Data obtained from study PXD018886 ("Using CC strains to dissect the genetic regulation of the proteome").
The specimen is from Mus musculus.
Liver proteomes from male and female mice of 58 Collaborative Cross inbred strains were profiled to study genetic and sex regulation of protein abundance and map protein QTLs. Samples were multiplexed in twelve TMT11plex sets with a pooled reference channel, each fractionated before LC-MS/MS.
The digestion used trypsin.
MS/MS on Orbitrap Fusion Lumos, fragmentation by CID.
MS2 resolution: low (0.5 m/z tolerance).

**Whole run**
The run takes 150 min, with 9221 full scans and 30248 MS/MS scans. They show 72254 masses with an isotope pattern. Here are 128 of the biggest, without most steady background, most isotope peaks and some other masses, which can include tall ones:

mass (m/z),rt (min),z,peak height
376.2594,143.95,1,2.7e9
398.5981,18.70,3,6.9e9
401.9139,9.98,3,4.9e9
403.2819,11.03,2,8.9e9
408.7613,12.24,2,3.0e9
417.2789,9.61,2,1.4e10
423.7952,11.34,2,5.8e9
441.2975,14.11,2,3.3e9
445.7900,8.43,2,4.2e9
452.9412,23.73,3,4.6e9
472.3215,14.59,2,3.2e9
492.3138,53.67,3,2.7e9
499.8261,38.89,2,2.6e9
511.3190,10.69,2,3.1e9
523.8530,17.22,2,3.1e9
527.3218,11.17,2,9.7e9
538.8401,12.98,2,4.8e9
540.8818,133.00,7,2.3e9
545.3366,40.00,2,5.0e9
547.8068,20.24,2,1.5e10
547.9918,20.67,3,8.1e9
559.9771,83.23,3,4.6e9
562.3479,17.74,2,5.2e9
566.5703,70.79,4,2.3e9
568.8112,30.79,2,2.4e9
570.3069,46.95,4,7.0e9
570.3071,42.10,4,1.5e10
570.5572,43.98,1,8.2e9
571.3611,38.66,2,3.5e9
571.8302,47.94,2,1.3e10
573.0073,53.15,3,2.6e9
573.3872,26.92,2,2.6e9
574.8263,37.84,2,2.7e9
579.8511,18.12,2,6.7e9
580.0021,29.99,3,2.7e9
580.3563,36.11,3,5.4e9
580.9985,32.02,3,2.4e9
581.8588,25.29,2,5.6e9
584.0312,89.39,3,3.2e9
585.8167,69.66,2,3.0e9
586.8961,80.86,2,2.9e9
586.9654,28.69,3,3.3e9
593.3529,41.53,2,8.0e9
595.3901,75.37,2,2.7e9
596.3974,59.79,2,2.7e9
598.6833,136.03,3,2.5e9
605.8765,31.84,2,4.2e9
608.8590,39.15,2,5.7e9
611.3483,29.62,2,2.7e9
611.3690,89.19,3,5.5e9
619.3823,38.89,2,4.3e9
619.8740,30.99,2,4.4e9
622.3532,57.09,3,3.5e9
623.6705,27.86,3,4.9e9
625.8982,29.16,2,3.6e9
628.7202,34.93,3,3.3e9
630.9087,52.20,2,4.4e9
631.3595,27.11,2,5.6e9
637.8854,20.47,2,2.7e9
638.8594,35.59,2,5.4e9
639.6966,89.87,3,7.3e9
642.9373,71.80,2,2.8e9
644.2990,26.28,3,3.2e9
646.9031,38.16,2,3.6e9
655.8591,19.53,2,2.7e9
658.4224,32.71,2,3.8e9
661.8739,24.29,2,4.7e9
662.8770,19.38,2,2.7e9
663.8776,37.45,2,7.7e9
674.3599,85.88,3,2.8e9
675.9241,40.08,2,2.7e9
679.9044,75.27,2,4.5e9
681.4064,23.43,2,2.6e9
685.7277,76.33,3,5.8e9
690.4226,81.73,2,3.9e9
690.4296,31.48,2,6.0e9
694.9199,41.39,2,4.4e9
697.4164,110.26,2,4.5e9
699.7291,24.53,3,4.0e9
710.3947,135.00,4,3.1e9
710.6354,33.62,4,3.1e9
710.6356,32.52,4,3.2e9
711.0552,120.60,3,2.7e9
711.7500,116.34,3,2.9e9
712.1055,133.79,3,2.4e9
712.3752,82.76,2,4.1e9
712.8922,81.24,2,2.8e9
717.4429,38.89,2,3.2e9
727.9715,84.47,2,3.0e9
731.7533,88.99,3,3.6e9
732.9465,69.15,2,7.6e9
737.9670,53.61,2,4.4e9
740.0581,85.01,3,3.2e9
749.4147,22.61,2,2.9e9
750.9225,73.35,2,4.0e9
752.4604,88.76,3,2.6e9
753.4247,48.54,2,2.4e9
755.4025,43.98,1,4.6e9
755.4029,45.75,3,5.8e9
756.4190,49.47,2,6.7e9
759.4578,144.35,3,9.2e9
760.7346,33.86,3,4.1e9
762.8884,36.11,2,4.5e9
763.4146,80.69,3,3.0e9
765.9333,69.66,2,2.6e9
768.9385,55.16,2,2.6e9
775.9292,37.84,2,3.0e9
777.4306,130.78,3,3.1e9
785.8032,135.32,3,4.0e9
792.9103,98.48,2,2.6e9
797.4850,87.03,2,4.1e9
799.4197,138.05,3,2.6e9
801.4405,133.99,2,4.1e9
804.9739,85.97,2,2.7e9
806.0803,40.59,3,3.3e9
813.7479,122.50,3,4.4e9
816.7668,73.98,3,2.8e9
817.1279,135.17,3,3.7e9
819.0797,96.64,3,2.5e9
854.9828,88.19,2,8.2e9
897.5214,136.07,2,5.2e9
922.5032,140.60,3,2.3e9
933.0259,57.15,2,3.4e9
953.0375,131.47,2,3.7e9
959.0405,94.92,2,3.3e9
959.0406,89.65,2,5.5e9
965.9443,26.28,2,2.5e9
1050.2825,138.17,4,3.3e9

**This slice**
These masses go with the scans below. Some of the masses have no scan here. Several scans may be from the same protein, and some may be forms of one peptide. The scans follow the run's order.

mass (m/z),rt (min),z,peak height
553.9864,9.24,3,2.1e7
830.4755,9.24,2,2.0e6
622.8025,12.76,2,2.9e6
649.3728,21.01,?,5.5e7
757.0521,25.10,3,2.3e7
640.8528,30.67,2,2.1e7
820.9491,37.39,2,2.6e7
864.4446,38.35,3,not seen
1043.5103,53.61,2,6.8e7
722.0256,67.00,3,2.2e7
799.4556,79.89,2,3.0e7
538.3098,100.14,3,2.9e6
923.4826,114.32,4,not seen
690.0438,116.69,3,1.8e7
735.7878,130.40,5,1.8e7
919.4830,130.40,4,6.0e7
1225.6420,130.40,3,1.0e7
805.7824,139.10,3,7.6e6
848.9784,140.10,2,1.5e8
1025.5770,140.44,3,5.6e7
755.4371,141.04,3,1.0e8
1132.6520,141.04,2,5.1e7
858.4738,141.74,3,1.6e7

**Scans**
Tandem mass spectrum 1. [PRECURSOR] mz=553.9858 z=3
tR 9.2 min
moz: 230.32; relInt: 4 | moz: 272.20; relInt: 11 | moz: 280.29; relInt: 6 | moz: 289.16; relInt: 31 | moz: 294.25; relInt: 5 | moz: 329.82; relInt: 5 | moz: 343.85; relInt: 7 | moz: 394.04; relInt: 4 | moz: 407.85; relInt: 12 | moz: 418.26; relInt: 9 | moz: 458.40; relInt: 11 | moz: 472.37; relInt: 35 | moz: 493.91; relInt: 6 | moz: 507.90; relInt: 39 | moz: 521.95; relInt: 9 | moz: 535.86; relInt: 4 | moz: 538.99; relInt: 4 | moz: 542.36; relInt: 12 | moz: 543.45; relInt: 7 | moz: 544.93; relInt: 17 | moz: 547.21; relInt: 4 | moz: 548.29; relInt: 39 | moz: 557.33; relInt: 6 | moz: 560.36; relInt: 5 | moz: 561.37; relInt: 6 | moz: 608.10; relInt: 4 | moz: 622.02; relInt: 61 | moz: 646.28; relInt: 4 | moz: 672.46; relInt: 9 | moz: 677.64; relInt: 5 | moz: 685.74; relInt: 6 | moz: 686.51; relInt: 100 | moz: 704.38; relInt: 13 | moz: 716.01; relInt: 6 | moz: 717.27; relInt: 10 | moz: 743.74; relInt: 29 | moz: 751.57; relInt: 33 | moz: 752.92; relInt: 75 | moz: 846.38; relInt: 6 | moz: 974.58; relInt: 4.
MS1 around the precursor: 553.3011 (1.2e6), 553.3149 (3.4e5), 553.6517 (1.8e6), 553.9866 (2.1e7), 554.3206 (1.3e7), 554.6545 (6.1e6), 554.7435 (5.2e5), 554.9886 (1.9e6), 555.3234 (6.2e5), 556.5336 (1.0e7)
Identified fragments:
b2 or b8++ 686.51
b7++ 622.02
precursor-H2O+++ 548.29
b5++ 507.90
b4++ 472.37
y2 289.16
b9++ 743.74
b3++ 407.85
y2-NH3 272.20
y6 717.27
y3 418.26
b2++ 343.85
b6++ 557.33
y7 846.38
b1++ 294.25
y4 547.21
y5 646.28
y8 974.58
Peptide call: [TMT6plex]-K[TMT6plex]VQEAVEENR
Reliability: confident, 99%

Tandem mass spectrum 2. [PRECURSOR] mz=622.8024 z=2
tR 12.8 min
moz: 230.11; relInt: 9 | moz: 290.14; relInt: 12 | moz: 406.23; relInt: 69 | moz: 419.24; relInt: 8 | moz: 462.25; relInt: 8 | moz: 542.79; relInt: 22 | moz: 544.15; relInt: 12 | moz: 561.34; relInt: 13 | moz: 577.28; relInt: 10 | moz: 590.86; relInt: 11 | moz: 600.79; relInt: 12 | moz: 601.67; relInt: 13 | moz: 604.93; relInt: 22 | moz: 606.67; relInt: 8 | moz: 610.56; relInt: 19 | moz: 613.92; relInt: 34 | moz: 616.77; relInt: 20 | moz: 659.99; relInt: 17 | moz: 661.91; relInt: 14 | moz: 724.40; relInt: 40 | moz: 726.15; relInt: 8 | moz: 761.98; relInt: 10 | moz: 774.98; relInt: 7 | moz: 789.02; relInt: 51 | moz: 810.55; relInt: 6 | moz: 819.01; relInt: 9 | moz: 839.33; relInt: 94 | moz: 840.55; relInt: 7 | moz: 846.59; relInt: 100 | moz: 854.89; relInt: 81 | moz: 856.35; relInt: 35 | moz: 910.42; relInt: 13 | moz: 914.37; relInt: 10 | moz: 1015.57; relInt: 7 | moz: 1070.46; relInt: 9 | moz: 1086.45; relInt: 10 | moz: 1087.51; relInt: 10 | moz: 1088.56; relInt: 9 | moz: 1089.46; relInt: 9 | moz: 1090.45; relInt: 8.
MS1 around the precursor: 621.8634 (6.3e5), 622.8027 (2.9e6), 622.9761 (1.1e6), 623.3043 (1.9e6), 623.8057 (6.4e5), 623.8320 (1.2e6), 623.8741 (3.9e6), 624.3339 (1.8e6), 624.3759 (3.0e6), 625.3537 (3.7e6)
Identified fragments:
b5 839.33
y3 406.23
b4 724.40
precursor-H2O++ 613.92
b3 561.34
b6 910.42
y7 914.37
b7 1070.46
b2 462.25
Peptide call: [TMT6plex]-TMVYDAC[Carbamidomethyl]R
Reliability: confident, 99%

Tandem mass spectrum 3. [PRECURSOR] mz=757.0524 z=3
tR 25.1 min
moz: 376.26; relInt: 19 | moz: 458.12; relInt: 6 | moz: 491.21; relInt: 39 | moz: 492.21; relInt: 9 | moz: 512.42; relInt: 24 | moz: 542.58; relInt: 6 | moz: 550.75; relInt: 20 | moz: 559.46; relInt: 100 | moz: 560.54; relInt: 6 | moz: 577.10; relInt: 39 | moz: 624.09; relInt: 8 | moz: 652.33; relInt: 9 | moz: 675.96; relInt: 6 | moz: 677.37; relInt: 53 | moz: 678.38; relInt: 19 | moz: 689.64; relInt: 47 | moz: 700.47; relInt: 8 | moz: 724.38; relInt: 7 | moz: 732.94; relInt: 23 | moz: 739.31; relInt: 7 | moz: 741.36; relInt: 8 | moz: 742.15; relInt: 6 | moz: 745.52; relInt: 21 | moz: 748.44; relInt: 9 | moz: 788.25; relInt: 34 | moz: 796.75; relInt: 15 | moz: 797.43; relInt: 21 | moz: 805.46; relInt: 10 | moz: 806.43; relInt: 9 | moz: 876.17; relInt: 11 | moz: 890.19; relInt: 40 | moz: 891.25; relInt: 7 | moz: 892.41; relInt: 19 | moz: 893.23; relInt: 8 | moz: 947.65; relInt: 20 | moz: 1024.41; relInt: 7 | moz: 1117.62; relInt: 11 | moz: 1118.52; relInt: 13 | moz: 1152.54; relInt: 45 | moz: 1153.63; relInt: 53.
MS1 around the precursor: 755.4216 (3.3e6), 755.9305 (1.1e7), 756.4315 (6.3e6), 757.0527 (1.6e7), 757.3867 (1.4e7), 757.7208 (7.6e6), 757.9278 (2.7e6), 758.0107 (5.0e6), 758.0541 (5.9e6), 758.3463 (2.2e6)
Identified fragments:
y7++ 559.46
y3 677.37
b9++ 689.64
b7 1152.54
b12++ 890.19
y2 491.21
b7++ 577.10
b6++ 512.42
b10++ 732.94
y10++ 745.52
b13++ 947.65
y7-NH3++ or y7-H2O++ 550.75
y1 376.26
y3 isotope 678.38
y5 892.41
b11++ 796.75
y7 1117.62
y4 805.46
y2 isotope 492.21
b3 652.33
y8++ 624.09
y5 isotope 893.23
Peptide call: [TMT6plex]-HVWQQDEPQSQWDK[TMT6plex]
Reliability: confident, 99%

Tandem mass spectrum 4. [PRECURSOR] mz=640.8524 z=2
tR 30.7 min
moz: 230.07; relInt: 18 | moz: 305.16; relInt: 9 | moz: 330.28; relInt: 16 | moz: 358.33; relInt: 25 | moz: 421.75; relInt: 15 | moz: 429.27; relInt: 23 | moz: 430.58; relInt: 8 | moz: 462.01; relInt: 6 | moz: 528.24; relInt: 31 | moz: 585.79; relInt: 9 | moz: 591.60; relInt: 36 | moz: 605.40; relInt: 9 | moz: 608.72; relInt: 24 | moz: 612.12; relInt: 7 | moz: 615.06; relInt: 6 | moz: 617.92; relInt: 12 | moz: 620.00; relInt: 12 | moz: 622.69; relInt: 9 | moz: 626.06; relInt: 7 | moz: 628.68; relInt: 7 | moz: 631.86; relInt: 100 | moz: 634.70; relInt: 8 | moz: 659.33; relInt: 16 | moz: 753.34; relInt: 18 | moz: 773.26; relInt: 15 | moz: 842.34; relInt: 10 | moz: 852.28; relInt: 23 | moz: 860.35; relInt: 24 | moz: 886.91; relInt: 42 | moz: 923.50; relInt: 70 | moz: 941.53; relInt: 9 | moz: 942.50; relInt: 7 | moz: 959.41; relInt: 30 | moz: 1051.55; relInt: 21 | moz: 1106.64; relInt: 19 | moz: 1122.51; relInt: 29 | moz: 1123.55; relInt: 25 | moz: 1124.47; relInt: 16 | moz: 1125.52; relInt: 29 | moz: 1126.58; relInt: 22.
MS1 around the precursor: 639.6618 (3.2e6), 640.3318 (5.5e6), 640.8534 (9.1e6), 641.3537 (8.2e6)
Identified fragments:
precursor-H2O++ 631.86
y8 923.50
b3 528.24
b7 959.41
b1 358.33
b6 860.35
b2 429.27
y7 852.28
b8 1106.64
y6 753.34
b4 659.33
a1 330.28
b5 773.26
b6-H2O 842.34
y2-NH3 305.16
b7-H2O 941.53
y8++ 462.01
Peptide call: [TMT6plex]-QAVMNSVFR
Reliability: confident, 99%

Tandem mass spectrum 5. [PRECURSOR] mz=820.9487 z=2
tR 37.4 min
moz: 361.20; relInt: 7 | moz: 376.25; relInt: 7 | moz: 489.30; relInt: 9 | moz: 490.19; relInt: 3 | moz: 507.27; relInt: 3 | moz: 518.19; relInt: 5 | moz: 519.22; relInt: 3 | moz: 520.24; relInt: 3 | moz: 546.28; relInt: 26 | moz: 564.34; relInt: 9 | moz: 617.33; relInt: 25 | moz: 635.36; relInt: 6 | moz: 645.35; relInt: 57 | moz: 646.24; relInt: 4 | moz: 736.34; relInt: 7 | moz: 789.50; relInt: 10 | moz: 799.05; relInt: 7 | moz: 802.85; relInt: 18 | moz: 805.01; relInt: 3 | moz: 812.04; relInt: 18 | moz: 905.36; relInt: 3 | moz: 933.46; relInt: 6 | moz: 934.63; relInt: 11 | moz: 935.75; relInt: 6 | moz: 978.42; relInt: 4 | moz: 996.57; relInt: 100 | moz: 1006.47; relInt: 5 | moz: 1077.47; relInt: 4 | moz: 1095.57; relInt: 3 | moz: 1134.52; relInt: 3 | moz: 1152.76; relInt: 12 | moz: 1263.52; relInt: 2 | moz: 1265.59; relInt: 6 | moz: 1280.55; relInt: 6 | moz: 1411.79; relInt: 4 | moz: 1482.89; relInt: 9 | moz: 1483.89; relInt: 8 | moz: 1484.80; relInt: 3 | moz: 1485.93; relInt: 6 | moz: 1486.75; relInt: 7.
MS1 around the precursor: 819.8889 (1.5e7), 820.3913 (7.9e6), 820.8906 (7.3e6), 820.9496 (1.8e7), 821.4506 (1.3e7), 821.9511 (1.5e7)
Identified fragments:
y7 996.57
b4 645.35
b3 546.28
a4 or y4-H2O 617.33
precursor-H2O++ 812.04
y9 1152.76
y3 564.34
b2 489.30
y1 376.25
b1 361.20
y5 736.34
y4 635.36
y10 1280.55
b10 1265.59
a3 518.19
b7 1006.47
b8 1077.47
b4 isotope 646.24
b6 905.36
y8 1095.57
y2 507.27
Peptide call: [TMT6plex]-MQGVPYTAGMK[TMT6plex]
Reliability: confident, 99%

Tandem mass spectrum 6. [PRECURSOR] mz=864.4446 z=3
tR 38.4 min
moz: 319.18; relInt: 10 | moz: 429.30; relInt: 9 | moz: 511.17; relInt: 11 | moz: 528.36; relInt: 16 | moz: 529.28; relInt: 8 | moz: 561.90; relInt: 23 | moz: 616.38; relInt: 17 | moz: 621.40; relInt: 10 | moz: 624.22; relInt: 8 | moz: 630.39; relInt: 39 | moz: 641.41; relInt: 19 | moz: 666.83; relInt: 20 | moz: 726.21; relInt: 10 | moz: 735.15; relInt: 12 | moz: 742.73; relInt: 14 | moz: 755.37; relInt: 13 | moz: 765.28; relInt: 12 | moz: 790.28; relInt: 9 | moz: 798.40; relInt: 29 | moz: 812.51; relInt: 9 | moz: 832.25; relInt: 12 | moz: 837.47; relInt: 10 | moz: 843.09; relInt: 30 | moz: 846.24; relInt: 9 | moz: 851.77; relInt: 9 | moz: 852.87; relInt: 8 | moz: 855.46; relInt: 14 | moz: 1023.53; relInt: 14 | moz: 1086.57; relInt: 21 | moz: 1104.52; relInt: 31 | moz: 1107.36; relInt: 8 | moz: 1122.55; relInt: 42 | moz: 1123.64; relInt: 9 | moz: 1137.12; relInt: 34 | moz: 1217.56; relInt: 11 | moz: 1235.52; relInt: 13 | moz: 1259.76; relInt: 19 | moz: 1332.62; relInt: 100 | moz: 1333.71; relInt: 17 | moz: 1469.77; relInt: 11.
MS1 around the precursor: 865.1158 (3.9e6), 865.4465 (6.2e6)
Identified fragments:
y13 1332.62
b9 1122.55
b10++ 630.39
b20++ 1137.12
b15-H2O++ 843.09
y16+++ or b9++ 561.90
y13++ 666.83
b10 1259.76
b4 641.41
y13 isotope 1333.71
b3 528.36
b13++ 742.73
b8 1023.53
y12 1235.52
b5 755.37
y14++ 735.15
y14 1469.77
y12-H2O 1217.56
y3 319.18
b9 isotope 1123.64
b6 812.51
y7 790.28
b15++ 851.77
b2 429.30
y10 1107.36
Peptide call: [TMT6plex]-QAVINGPNVHPGASMVINEDGSR
Reliability: confident, 99%

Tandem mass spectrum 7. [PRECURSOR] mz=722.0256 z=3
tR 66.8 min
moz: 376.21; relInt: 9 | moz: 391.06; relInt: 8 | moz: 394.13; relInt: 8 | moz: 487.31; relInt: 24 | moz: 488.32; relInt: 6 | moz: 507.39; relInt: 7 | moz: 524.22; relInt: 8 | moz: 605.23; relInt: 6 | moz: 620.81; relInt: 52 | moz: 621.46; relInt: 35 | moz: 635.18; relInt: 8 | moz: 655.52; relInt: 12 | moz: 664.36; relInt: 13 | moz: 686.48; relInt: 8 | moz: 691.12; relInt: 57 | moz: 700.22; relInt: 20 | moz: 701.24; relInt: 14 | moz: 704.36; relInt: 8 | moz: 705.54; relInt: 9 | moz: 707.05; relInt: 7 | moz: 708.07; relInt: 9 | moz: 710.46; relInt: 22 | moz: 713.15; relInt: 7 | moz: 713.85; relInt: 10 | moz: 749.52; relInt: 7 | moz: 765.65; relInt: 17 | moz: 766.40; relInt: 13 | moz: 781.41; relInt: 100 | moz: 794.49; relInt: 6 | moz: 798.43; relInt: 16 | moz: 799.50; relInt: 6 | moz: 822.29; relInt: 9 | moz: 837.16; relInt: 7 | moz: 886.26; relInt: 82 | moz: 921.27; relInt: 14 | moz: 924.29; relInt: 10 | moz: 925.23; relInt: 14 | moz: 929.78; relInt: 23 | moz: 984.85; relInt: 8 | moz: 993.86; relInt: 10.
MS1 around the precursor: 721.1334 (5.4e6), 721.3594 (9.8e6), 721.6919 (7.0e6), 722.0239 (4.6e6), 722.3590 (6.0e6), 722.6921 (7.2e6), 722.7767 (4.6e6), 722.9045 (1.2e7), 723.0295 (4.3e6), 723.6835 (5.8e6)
Identified fragments:
b15++ 886.26
b12-H2O++ 691.12
b10++ 620.81
b3 487.31
b16++ 929.78
b12++ 700.22
b13++ 765.65
b6 798.43
b11++ 664.36
b11-H2O++ 655.52
y8 924.29
b17++ 993.86
y3 394.13
y5 635.18
y4 507.39
y7 837.16
b3 isotope 488.32
b6 isotope 799.50
Peptide call: [TMT6plex]-ASVPTIQDQASAMQLSQC[Carbamidomethyl]
Reliability: probable, 90%

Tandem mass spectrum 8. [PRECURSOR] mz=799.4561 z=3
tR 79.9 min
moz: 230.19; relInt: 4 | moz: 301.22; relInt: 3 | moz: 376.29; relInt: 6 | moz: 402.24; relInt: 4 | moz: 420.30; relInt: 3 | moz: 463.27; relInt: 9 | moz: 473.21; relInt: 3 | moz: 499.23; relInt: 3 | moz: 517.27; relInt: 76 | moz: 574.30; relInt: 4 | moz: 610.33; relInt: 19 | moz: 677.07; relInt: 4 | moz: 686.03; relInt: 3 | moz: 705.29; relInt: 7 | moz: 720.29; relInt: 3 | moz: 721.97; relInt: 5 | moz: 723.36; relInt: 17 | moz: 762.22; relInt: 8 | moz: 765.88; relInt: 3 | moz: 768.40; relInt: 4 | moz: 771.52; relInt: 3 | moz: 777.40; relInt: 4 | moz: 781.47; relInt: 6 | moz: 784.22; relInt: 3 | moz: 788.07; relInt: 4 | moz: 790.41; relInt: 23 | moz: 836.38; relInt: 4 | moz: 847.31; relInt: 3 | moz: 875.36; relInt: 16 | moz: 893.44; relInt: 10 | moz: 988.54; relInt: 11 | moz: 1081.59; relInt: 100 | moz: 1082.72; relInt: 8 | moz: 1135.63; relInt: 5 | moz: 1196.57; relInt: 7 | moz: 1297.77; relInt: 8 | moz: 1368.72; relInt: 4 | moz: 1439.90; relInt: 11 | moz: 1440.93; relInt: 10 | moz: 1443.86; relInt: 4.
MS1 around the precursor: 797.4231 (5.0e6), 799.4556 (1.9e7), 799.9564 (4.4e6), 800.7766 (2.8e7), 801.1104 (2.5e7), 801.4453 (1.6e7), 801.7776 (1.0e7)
Identified fragments: no ion series assigned
Peptide call: none found

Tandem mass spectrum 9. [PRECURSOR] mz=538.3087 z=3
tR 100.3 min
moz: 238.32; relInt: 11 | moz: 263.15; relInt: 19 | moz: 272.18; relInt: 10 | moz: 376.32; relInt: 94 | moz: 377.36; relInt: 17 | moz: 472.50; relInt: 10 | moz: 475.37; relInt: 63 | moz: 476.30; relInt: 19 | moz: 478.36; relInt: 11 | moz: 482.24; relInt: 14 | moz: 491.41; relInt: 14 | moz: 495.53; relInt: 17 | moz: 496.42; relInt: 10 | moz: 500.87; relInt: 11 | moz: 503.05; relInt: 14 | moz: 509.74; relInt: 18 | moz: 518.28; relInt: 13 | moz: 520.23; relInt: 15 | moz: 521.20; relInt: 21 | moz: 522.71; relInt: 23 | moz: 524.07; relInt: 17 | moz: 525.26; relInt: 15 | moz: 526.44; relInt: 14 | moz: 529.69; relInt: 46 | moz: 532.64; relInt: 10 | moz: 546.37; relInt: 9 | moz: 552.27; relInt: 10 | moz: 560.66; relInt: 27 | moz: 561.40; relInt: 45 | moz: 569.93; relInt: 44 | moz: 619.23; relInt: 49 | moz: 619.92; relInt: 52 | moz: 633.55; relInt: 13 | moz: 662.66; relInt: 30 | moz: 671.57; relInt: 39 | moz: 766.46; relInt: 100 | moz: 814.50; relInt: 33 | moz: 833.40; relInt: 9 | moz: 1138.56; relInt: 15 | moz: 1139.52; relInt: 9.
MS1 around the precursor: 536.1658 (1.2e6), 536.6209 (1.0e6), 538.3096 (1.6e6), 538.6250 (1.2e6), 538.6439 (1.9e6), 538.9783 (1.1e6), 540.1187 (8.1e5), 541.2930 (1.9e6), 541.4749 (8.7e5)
Identified fragments:
y1 376.32
y2 475.37
b12++ 619.23
b11++ 569.93
y10++ 671.57
y7++ 522.71
y2 isotope 476.30
y1 isotope 377.36
b11 1138.56
b5 482.24
y4 633.55
y2++ 238.32
b3 272.18
y6++ 472.50
precursor-H2O+++ 532.64
y3 546.37
b11 isotope 1139.52
b8 833.40
Peptide call: TGLPLSTYFSAVK[TMT6plex]
Reliability: possible, 50%
Other candidates: TGLPISTYFSAVK[TMT6plex], possible, 50%
I/L variants: identical fragment masses.

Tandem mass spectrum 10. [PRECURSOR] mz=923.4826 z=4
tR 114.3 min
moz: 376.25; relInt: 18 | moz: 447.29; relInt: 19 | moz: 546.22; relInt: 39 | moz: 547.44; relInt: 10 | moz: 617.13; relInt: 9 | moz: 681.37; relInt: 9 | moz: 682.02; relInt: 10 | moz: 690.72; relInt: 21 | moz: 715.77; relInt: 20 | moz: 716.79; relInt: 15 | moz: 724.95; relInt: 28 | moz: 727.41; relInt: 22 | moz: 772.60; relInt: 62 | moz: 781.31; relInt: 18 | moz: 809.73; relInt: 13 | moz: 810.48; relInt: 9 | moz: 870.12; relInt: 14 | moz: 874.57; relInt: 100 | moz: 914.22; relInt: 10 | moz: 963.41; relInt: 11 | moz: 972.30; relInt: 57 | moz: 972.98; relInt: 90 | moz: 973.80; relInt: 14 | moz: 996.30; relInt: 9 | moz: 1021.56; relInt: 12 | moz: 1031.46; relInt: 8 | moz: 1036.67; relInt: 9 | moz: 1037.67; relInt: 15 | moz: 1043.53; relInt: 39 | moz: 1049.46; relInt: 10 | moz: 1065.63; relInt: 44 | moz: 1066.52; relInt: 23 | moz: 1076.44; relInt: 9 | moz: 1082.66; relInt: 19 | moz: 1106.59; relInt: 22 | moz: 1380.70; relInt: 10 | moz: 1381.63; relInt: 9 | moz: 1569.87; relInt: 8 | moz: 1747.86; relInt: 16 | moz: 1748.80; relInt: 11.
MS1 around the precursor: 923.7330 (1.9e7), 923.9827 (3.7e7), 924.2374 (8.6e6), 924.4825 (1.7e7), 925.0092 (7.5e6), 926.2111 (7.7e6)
Identified fragments:
b14++ 874.57
y17++ 972.98
y19++ 1065.63
y3 546.22
b11++ 724.95
b5 727.41
y2 447.29
y1 376.25
b14 1747.86
b14 isotope 1748.80
b15-H2O++ 914.22
b10++ 681.37
b17++ 1031.46
Peptide call: [TMT6plex]-ANQAIQM[Oxidation]AC[Carbamidomethyl]QSLGEPGC[Carbamidomethyl]TQAQVLSAATIVAK[TMT6plex]
Reliability: possible, 60%

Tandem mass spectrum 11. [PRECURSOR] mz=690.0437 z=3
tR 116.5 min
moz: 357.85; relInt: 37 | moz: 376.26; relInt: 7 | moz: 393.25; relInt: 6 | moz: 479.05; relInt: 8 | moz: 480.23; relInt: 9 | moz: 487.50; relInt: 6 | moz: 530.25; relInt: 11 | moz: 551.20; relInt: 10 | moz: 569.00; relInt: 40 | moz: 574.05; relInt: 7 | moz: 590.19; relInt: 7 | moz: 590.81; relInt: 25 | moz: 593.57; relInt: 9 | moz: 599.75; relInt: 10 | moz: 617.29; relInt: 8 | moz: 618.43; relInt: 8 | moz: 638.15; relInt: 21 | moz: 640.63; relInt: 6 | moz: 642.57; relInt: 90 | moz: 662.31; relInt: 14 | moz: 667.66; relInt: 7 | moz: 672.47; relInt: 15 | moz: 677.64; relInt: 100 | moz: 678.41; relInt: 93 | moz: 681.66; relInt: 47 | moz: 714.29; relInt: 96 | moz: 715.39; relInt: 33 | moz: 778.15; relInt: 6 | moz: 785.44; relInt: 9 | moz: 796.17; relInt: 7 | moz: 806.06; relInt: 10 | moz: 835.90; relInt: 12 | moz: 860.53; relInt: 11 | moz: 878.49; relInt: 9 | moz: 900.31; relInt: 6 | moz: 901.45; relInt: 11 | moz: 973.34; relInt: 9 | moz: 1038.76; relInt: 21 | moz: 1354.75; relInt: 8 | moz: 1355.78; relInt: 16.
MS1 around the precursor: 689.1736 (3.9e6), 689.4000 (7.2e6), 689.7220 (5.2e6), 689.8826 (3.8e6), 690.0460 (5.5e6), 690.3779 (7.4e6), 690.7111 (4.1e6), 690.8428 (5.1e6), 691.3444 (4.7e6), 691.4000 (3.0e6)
Identified fragments: no ion series assigned
Peptide call: no peptide assigned

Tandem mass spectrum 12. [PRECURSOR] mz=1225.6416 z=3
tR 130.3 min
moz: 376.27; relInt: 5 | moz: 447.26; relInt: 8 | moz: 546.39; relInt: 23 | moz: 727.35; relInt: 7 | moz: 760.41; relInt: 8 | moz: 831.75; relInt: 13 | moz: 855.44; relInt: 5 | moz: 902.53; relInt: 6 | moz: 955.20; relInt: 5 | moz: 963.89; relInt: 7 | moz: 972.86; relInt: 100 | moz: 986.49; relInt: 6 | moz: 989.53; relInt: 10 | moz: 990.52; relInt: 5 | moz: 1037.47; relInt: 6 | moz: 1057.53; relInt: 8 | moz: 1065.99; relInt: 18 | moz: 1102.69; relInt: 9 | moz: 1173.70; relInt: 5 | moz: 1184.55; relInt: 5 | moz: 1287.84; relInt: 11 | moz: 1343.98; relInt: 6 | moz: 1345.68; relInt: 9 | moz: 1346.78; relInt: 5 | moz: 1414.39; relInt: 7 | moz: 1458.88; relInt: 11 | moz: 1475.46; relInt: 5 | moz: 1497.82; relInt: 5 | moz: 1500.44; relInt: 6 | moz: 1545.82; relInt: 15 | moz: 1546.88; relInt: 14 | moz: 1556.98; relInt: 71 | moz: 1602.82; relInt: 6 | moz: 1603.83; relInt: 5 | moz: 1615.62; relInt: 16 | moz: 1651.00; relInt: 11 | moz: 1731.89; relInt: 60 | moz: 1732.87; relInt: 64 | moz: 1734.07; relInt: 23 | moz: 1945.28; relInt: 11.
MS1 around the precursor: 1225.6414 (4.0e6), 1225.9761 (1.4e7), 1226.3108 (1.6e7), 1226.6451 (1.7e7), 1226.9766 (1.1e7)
Identified fragments:
y17++ 972.86
b14 isotope 1732.87
b14 1731.89
y3 546.39
y19++ 1065.99
b12 1545.82
b12 isotope 1546.88
y6 831.75
y8 989.53
b10 1345.68
y9 1102.69
y2 447.26
y5 760.41
b8 1057.53
b5 727.35
y7 902.53
y18++ 1037.47
b7 986.49
b13 1602.82
b23++ 1343.98
b10 isotope 1346.78
b20++ 1173.70
y8 isotope 990.52
b6 855.44
y1 376.27
b13 isotope 1603.83
Peptide call: [TMT6plex]-ANQAIQMAC[Carbamidomethyl]QSLGEPGC[Carbamidomethyl]TQAQVLSAATIVAK[TMT6plex]
Reliability: confident, 99%

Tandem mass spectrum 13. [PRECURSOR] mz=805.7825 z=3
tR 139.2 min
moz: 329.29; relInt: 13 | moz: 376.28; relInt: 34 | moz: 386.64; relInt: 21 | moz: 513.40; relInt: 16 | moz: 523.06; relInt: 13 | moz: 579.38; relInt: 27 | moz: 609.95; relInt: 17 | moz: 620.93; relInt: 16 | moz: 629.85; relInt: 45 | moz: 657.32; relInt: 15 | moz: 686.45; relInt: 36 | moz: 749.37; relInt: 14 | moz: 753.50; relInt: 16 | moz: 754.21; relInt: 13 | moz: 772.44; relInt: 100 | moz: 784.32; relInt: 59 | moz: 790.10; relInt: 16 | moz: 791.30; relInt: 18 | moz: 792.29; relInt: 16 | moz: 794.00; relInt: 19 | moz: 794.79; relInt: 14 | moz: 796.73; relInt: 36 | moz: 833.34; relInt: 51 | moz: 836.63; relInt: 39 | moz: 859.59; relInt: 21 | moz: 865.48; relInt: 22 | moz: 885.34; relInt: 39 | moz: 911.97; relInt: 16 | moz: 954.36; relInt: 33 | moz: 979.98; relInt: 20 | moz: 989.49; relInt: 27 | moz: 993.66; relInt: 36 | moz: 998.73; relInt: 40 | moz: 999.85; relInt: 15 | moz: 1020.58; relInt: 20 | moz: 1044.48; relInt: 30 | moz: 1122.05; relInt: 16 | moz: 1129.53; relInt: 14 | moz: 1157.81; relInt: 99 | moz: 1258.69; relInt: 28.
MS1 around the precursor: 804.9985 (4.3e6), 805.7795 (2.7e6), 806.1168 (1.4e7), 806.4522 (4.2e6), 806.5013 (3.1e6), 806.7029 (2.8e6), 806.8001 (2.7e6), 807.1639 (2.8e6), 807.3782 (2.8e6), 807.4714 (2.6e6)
Identified fragments:
y5 772.44
b8 1157.81
b5 833.34
y9++ 629.85
y7 998.73
y6 885.34
b4 or y10++ 686.45
y1 376.28
b7 1044.48
y9 1258.69
b8++ 579.38
y13++ 865.48
y5++ 386.64
y15++ 979.98
b16++ 1020.58
y2 513.40
y9-H2O++ 620.93
y7 isotope 999.85
y4 657.32
y4++ 329.29
Peptide call: [TMT6plex]-LDLDFPNLPYLIDGSHK[TMT6plex]
Reliability: confident, 99%

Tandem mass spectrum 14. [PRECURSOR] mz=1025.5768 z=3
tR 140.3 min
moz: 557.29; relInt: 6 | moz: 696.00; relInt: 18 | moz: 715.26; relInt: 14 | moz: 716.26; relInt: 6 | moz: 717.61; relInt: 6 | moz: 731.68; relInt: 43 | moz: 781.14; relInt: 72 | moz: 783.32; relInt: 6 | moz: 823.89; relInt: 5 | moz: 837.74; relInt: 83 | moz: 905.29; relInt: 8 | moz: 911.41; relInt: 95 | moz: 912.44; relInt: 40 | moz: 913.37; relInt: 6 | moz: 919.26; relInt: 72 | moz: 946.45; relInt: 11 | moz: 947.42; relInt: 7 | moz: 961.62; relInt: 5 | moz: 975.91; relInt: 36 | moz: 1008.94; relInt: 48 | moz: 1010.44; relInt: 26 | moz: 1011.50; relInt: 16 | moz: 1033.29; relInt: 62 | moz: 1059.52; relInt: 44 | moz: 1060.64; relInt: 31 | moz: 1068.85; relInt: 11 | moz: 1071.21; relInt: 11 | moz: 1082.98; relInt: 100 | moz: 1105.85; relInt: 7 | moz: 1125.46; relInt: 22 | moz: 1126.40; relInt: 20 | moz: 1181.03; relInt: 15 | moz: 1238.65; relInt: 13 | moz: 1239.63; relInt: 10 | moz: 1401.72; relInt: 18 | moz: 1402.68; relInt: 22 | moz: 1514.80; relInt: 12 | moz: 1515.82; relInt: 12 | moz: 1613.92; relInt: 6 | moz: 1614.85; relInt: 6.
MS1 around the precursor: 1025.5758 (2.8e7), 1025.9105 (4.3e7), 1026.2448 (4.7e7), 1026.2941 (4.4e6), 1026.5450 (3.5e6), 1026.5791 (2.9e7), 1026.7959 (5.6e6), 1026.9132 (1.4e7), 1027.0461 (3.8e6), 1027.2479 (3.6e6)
Identified fragments:
b17++ 1082.98
y8 911.41
b13++ 837.74
b14++ 919.26
b12++ 781.14
b16++ 1033.29
y18++ 1008.94
b7 1059.52
b11++ 731.68
y8 isotope 912.44
b15++ 975.91
b7 isotope 1060.64
y9 1010.44
y10 1125.46
b10++ 696.00
y12 1401.72
y9 isotope 1011.50
b19++ 1181.03
y6 715.26
y11 1238.65
y13 isotope 1515.82
y13 1514.80
b6 946.45
y11 isotope 1239.63
b6 isotope 947.42
b5 783.32
b3 557.29
y14 isotope 1614.85
y14 1613.92
y6 isotope 716.26
Peptide call: [TMT6plex]-LTLPEYLPPHAVIYIDVPVPEVQSR
Reliability: confident, 99%

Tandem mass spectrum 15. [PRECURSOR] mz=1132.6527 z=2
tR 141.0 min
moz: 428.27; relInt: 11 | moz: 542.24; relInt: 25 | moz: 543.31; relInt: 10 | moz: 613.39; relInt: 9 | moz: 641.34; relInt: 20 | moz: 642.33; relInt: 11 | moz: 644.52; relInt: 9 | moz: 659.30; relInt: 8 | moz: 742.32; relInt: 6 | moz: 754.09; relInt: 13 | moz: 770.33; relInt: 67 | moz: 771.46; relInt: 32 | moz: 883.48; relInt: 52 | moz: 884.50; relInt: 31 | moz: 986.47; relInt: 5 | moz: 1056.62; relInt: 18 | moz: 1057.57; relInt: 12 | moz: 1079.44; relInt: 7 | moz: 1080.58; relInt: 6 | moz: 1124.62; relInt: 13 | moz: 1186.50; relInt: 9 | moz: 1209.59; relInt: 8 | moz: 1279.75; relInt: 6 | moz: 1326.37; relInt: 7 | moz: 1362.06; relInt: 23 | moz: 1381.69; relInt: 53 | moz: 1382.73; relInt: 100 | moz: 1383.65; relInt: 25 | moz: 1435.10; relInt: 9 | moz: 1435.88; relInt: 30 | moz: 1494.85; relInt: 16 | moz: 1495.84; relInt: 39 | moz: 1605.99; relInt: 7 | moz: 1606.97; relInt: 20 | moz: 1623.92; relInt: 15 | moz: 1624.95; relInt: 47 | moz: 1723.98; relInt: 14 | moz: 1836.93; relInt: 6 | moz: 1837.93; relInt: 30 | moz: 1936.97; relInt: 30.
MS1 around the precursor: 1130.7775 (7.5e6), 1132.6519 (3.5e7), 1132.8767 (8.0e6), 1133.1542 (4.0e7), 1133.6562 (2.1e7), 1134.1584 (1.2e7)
Identified fragments:
b5 770.33
y12 1381.69
b6 883.48
b5 isotope 771.46
b6 isotope 884.50
b3 542.24
b4 641.34
y9 1056.62
y13 1494.85
y14 1623.92
precursor-NH3++ 1124.62
y9 isotope 1057.57
b2 428.27
b4 isotope 642.33
b3 isotope 543.31
a4 613.39
y5 659.30
b13 1605.99
b8 1079.44
y16 1836.93
a5 742.32
b8 isotope 1080.58
b10 1279.75
Peptide call: [TMT6plex]-VVNVELPVEANLVWQLGR
Reliability: confident, 99%

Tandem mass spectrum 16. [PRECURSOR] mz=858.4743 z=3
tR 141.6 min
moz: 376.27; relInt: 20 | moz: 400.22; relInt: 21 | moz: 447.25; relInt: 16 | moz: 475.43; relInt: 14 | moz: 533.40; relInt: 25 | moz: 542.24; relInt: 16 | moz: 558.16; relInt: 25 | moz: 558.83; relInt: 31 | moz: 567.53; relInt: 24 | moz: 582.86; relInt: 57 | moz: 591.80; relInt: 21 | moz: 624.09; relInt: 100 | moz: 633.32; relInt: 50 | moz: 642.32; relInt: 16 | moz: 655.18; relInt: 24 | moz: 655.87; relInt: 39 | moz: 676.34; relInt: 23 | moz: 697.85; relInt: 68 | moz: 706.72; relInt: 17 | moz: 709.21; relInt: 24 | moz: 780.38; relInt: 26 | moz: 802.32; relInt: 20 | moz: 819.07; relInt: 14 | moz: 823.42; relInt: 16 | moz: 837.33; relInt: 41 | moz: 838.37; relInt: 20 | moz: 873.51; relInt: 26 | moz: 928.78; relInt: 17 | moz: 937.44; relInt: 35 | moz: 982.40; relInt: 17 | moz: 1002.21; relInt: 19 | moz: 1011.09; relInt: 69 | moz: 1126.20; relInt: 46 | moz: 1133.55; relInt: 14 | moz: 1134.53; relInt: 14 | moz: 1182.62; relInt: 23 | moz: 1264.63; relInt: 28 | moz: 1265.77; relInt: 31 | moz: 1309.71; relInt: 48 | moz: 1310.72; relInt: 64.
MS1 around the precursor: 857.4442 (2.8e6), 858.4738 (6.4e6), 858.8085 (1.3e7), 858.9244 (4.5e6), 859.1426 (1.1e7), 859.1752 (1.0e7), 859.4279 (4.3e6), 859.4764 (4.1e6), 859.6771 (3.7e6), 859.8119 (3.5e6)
Identified fragments:
y12 1309.71
y8 837.33
b9 1264.63
y12++ 655.18
y8 isotope 838.37
b15++ 982.40
b8-H2O 1133.55
Peptide call: [TMT6plex]-TEVLNYTTIPVYLPEITIGAH
Reliability: possible, 60%

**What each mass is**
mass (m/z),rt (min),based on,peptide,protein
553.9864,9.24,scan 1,[TMT6plex]-K[TMT6plex]VQEAVEENR,Gk
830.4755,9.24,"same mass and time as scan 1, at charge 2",[TMT6plex]-K[TMT6plex]VQEAVEENR,Gk
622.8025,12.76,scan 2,[TMT6plex]-TMVYDAC[Carbamidomethyl]R,Tln1
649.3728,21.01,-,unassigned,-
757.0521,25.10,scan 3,[TMT6plex]-HVWQQDEPQSQWDK[TMT6plex],Apoa1
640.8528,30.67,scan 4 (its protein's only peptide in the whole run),[TMT6plex]-QAVMNSVFR,Rbm7 (rests on one peptide)
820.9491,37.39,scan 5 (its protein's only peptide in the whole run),[TMT6plex]-MQGVPYTAGMK[TMT6plex],Esrp2 (rests on one peptide)
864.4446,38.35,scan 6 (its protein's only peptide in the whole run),[TMT6plex]-QAVINGPNVHPGASMVINEDGSR,Polr1a (rests on one peptide)
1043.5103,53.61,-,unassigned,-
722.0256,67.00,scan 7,[TMT6plex]-ASVPTIQDQASAMQLSQC[Carbamidomethyl],Tln1
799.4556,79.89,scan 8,unassigned,-
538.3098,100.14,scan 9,TGLPLSTYFSAVK[TMT6plex] (I or L uncertain),Gk (or a close relative)
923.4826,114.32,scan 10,[TMT6plex]-ANQAIQM[Oxidation]AC[Carbamidomethyl]QSLGEPGC[Carbamidomethyl]TQAQVLSAATIVAK[TMT6plex] (uncertain),"Tln1, if the peptide is right"
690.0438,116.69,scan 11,unassigned,-
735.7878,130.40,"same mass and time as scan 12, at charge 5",[TMT6plex]-ANQAIQMAC[Carbamidomethyl]QSLGEPGC[Carbamidomethyl]TQAQVLSAATIVAK[TMT6plex],Tln1
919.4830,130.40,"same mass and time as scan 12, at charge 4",[TMT6plex]-ANQAIQMAC[Carbamidomethyl]QSLGEPGC[Carbamidomethyl]TQAQVLSAATIVAK[TMT6plex],Tln1
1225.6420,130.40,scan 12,[TMT6plex]-ANQAIQMAC[Carbamidomethyl]QSLGEPGC[Carbamidomethyl]TQAQVLSAATIVAK[TMT6plex],Tln1
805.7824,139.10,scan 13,[TMT6plex]-LDLDFPNLPYLIDGSHK[TMT6plex],Gstm6
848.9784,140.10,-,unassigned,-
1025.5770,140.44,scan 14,[TMT6plex]-LTLPEYLPPHAVIYIDVPVPEVQSR,Ndufa10
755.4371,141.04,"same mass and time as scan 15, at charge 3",[TMT6plex]-VVNVELPVEANLVWQLGR,Hsph1
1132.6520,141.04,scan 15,[TMT6plex]-VVNVELPVEANLVWQLGR,Hsph1
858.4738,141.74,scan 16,[TMT6plex]-TEVLNYTTIPVYLPEITIGAH (uncertain),"Ndufa10, if the peptide is right"

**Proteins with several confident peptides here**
- Scans 1 and 9: 2 peptides of Glycerol kinase (Gk, Q64516). These scans cover residues 141-153 and 163-172 of its 559 residues. 1 of the peptides could also come from a close relative.
- Scans 2, 7 and 12: 3 peptides of Talin-1 (Tln1, P26039). These scans cover residues 23-30, 1006-1023 and 1470-1500 of its 2541 residues. Scan 10 may belong here too.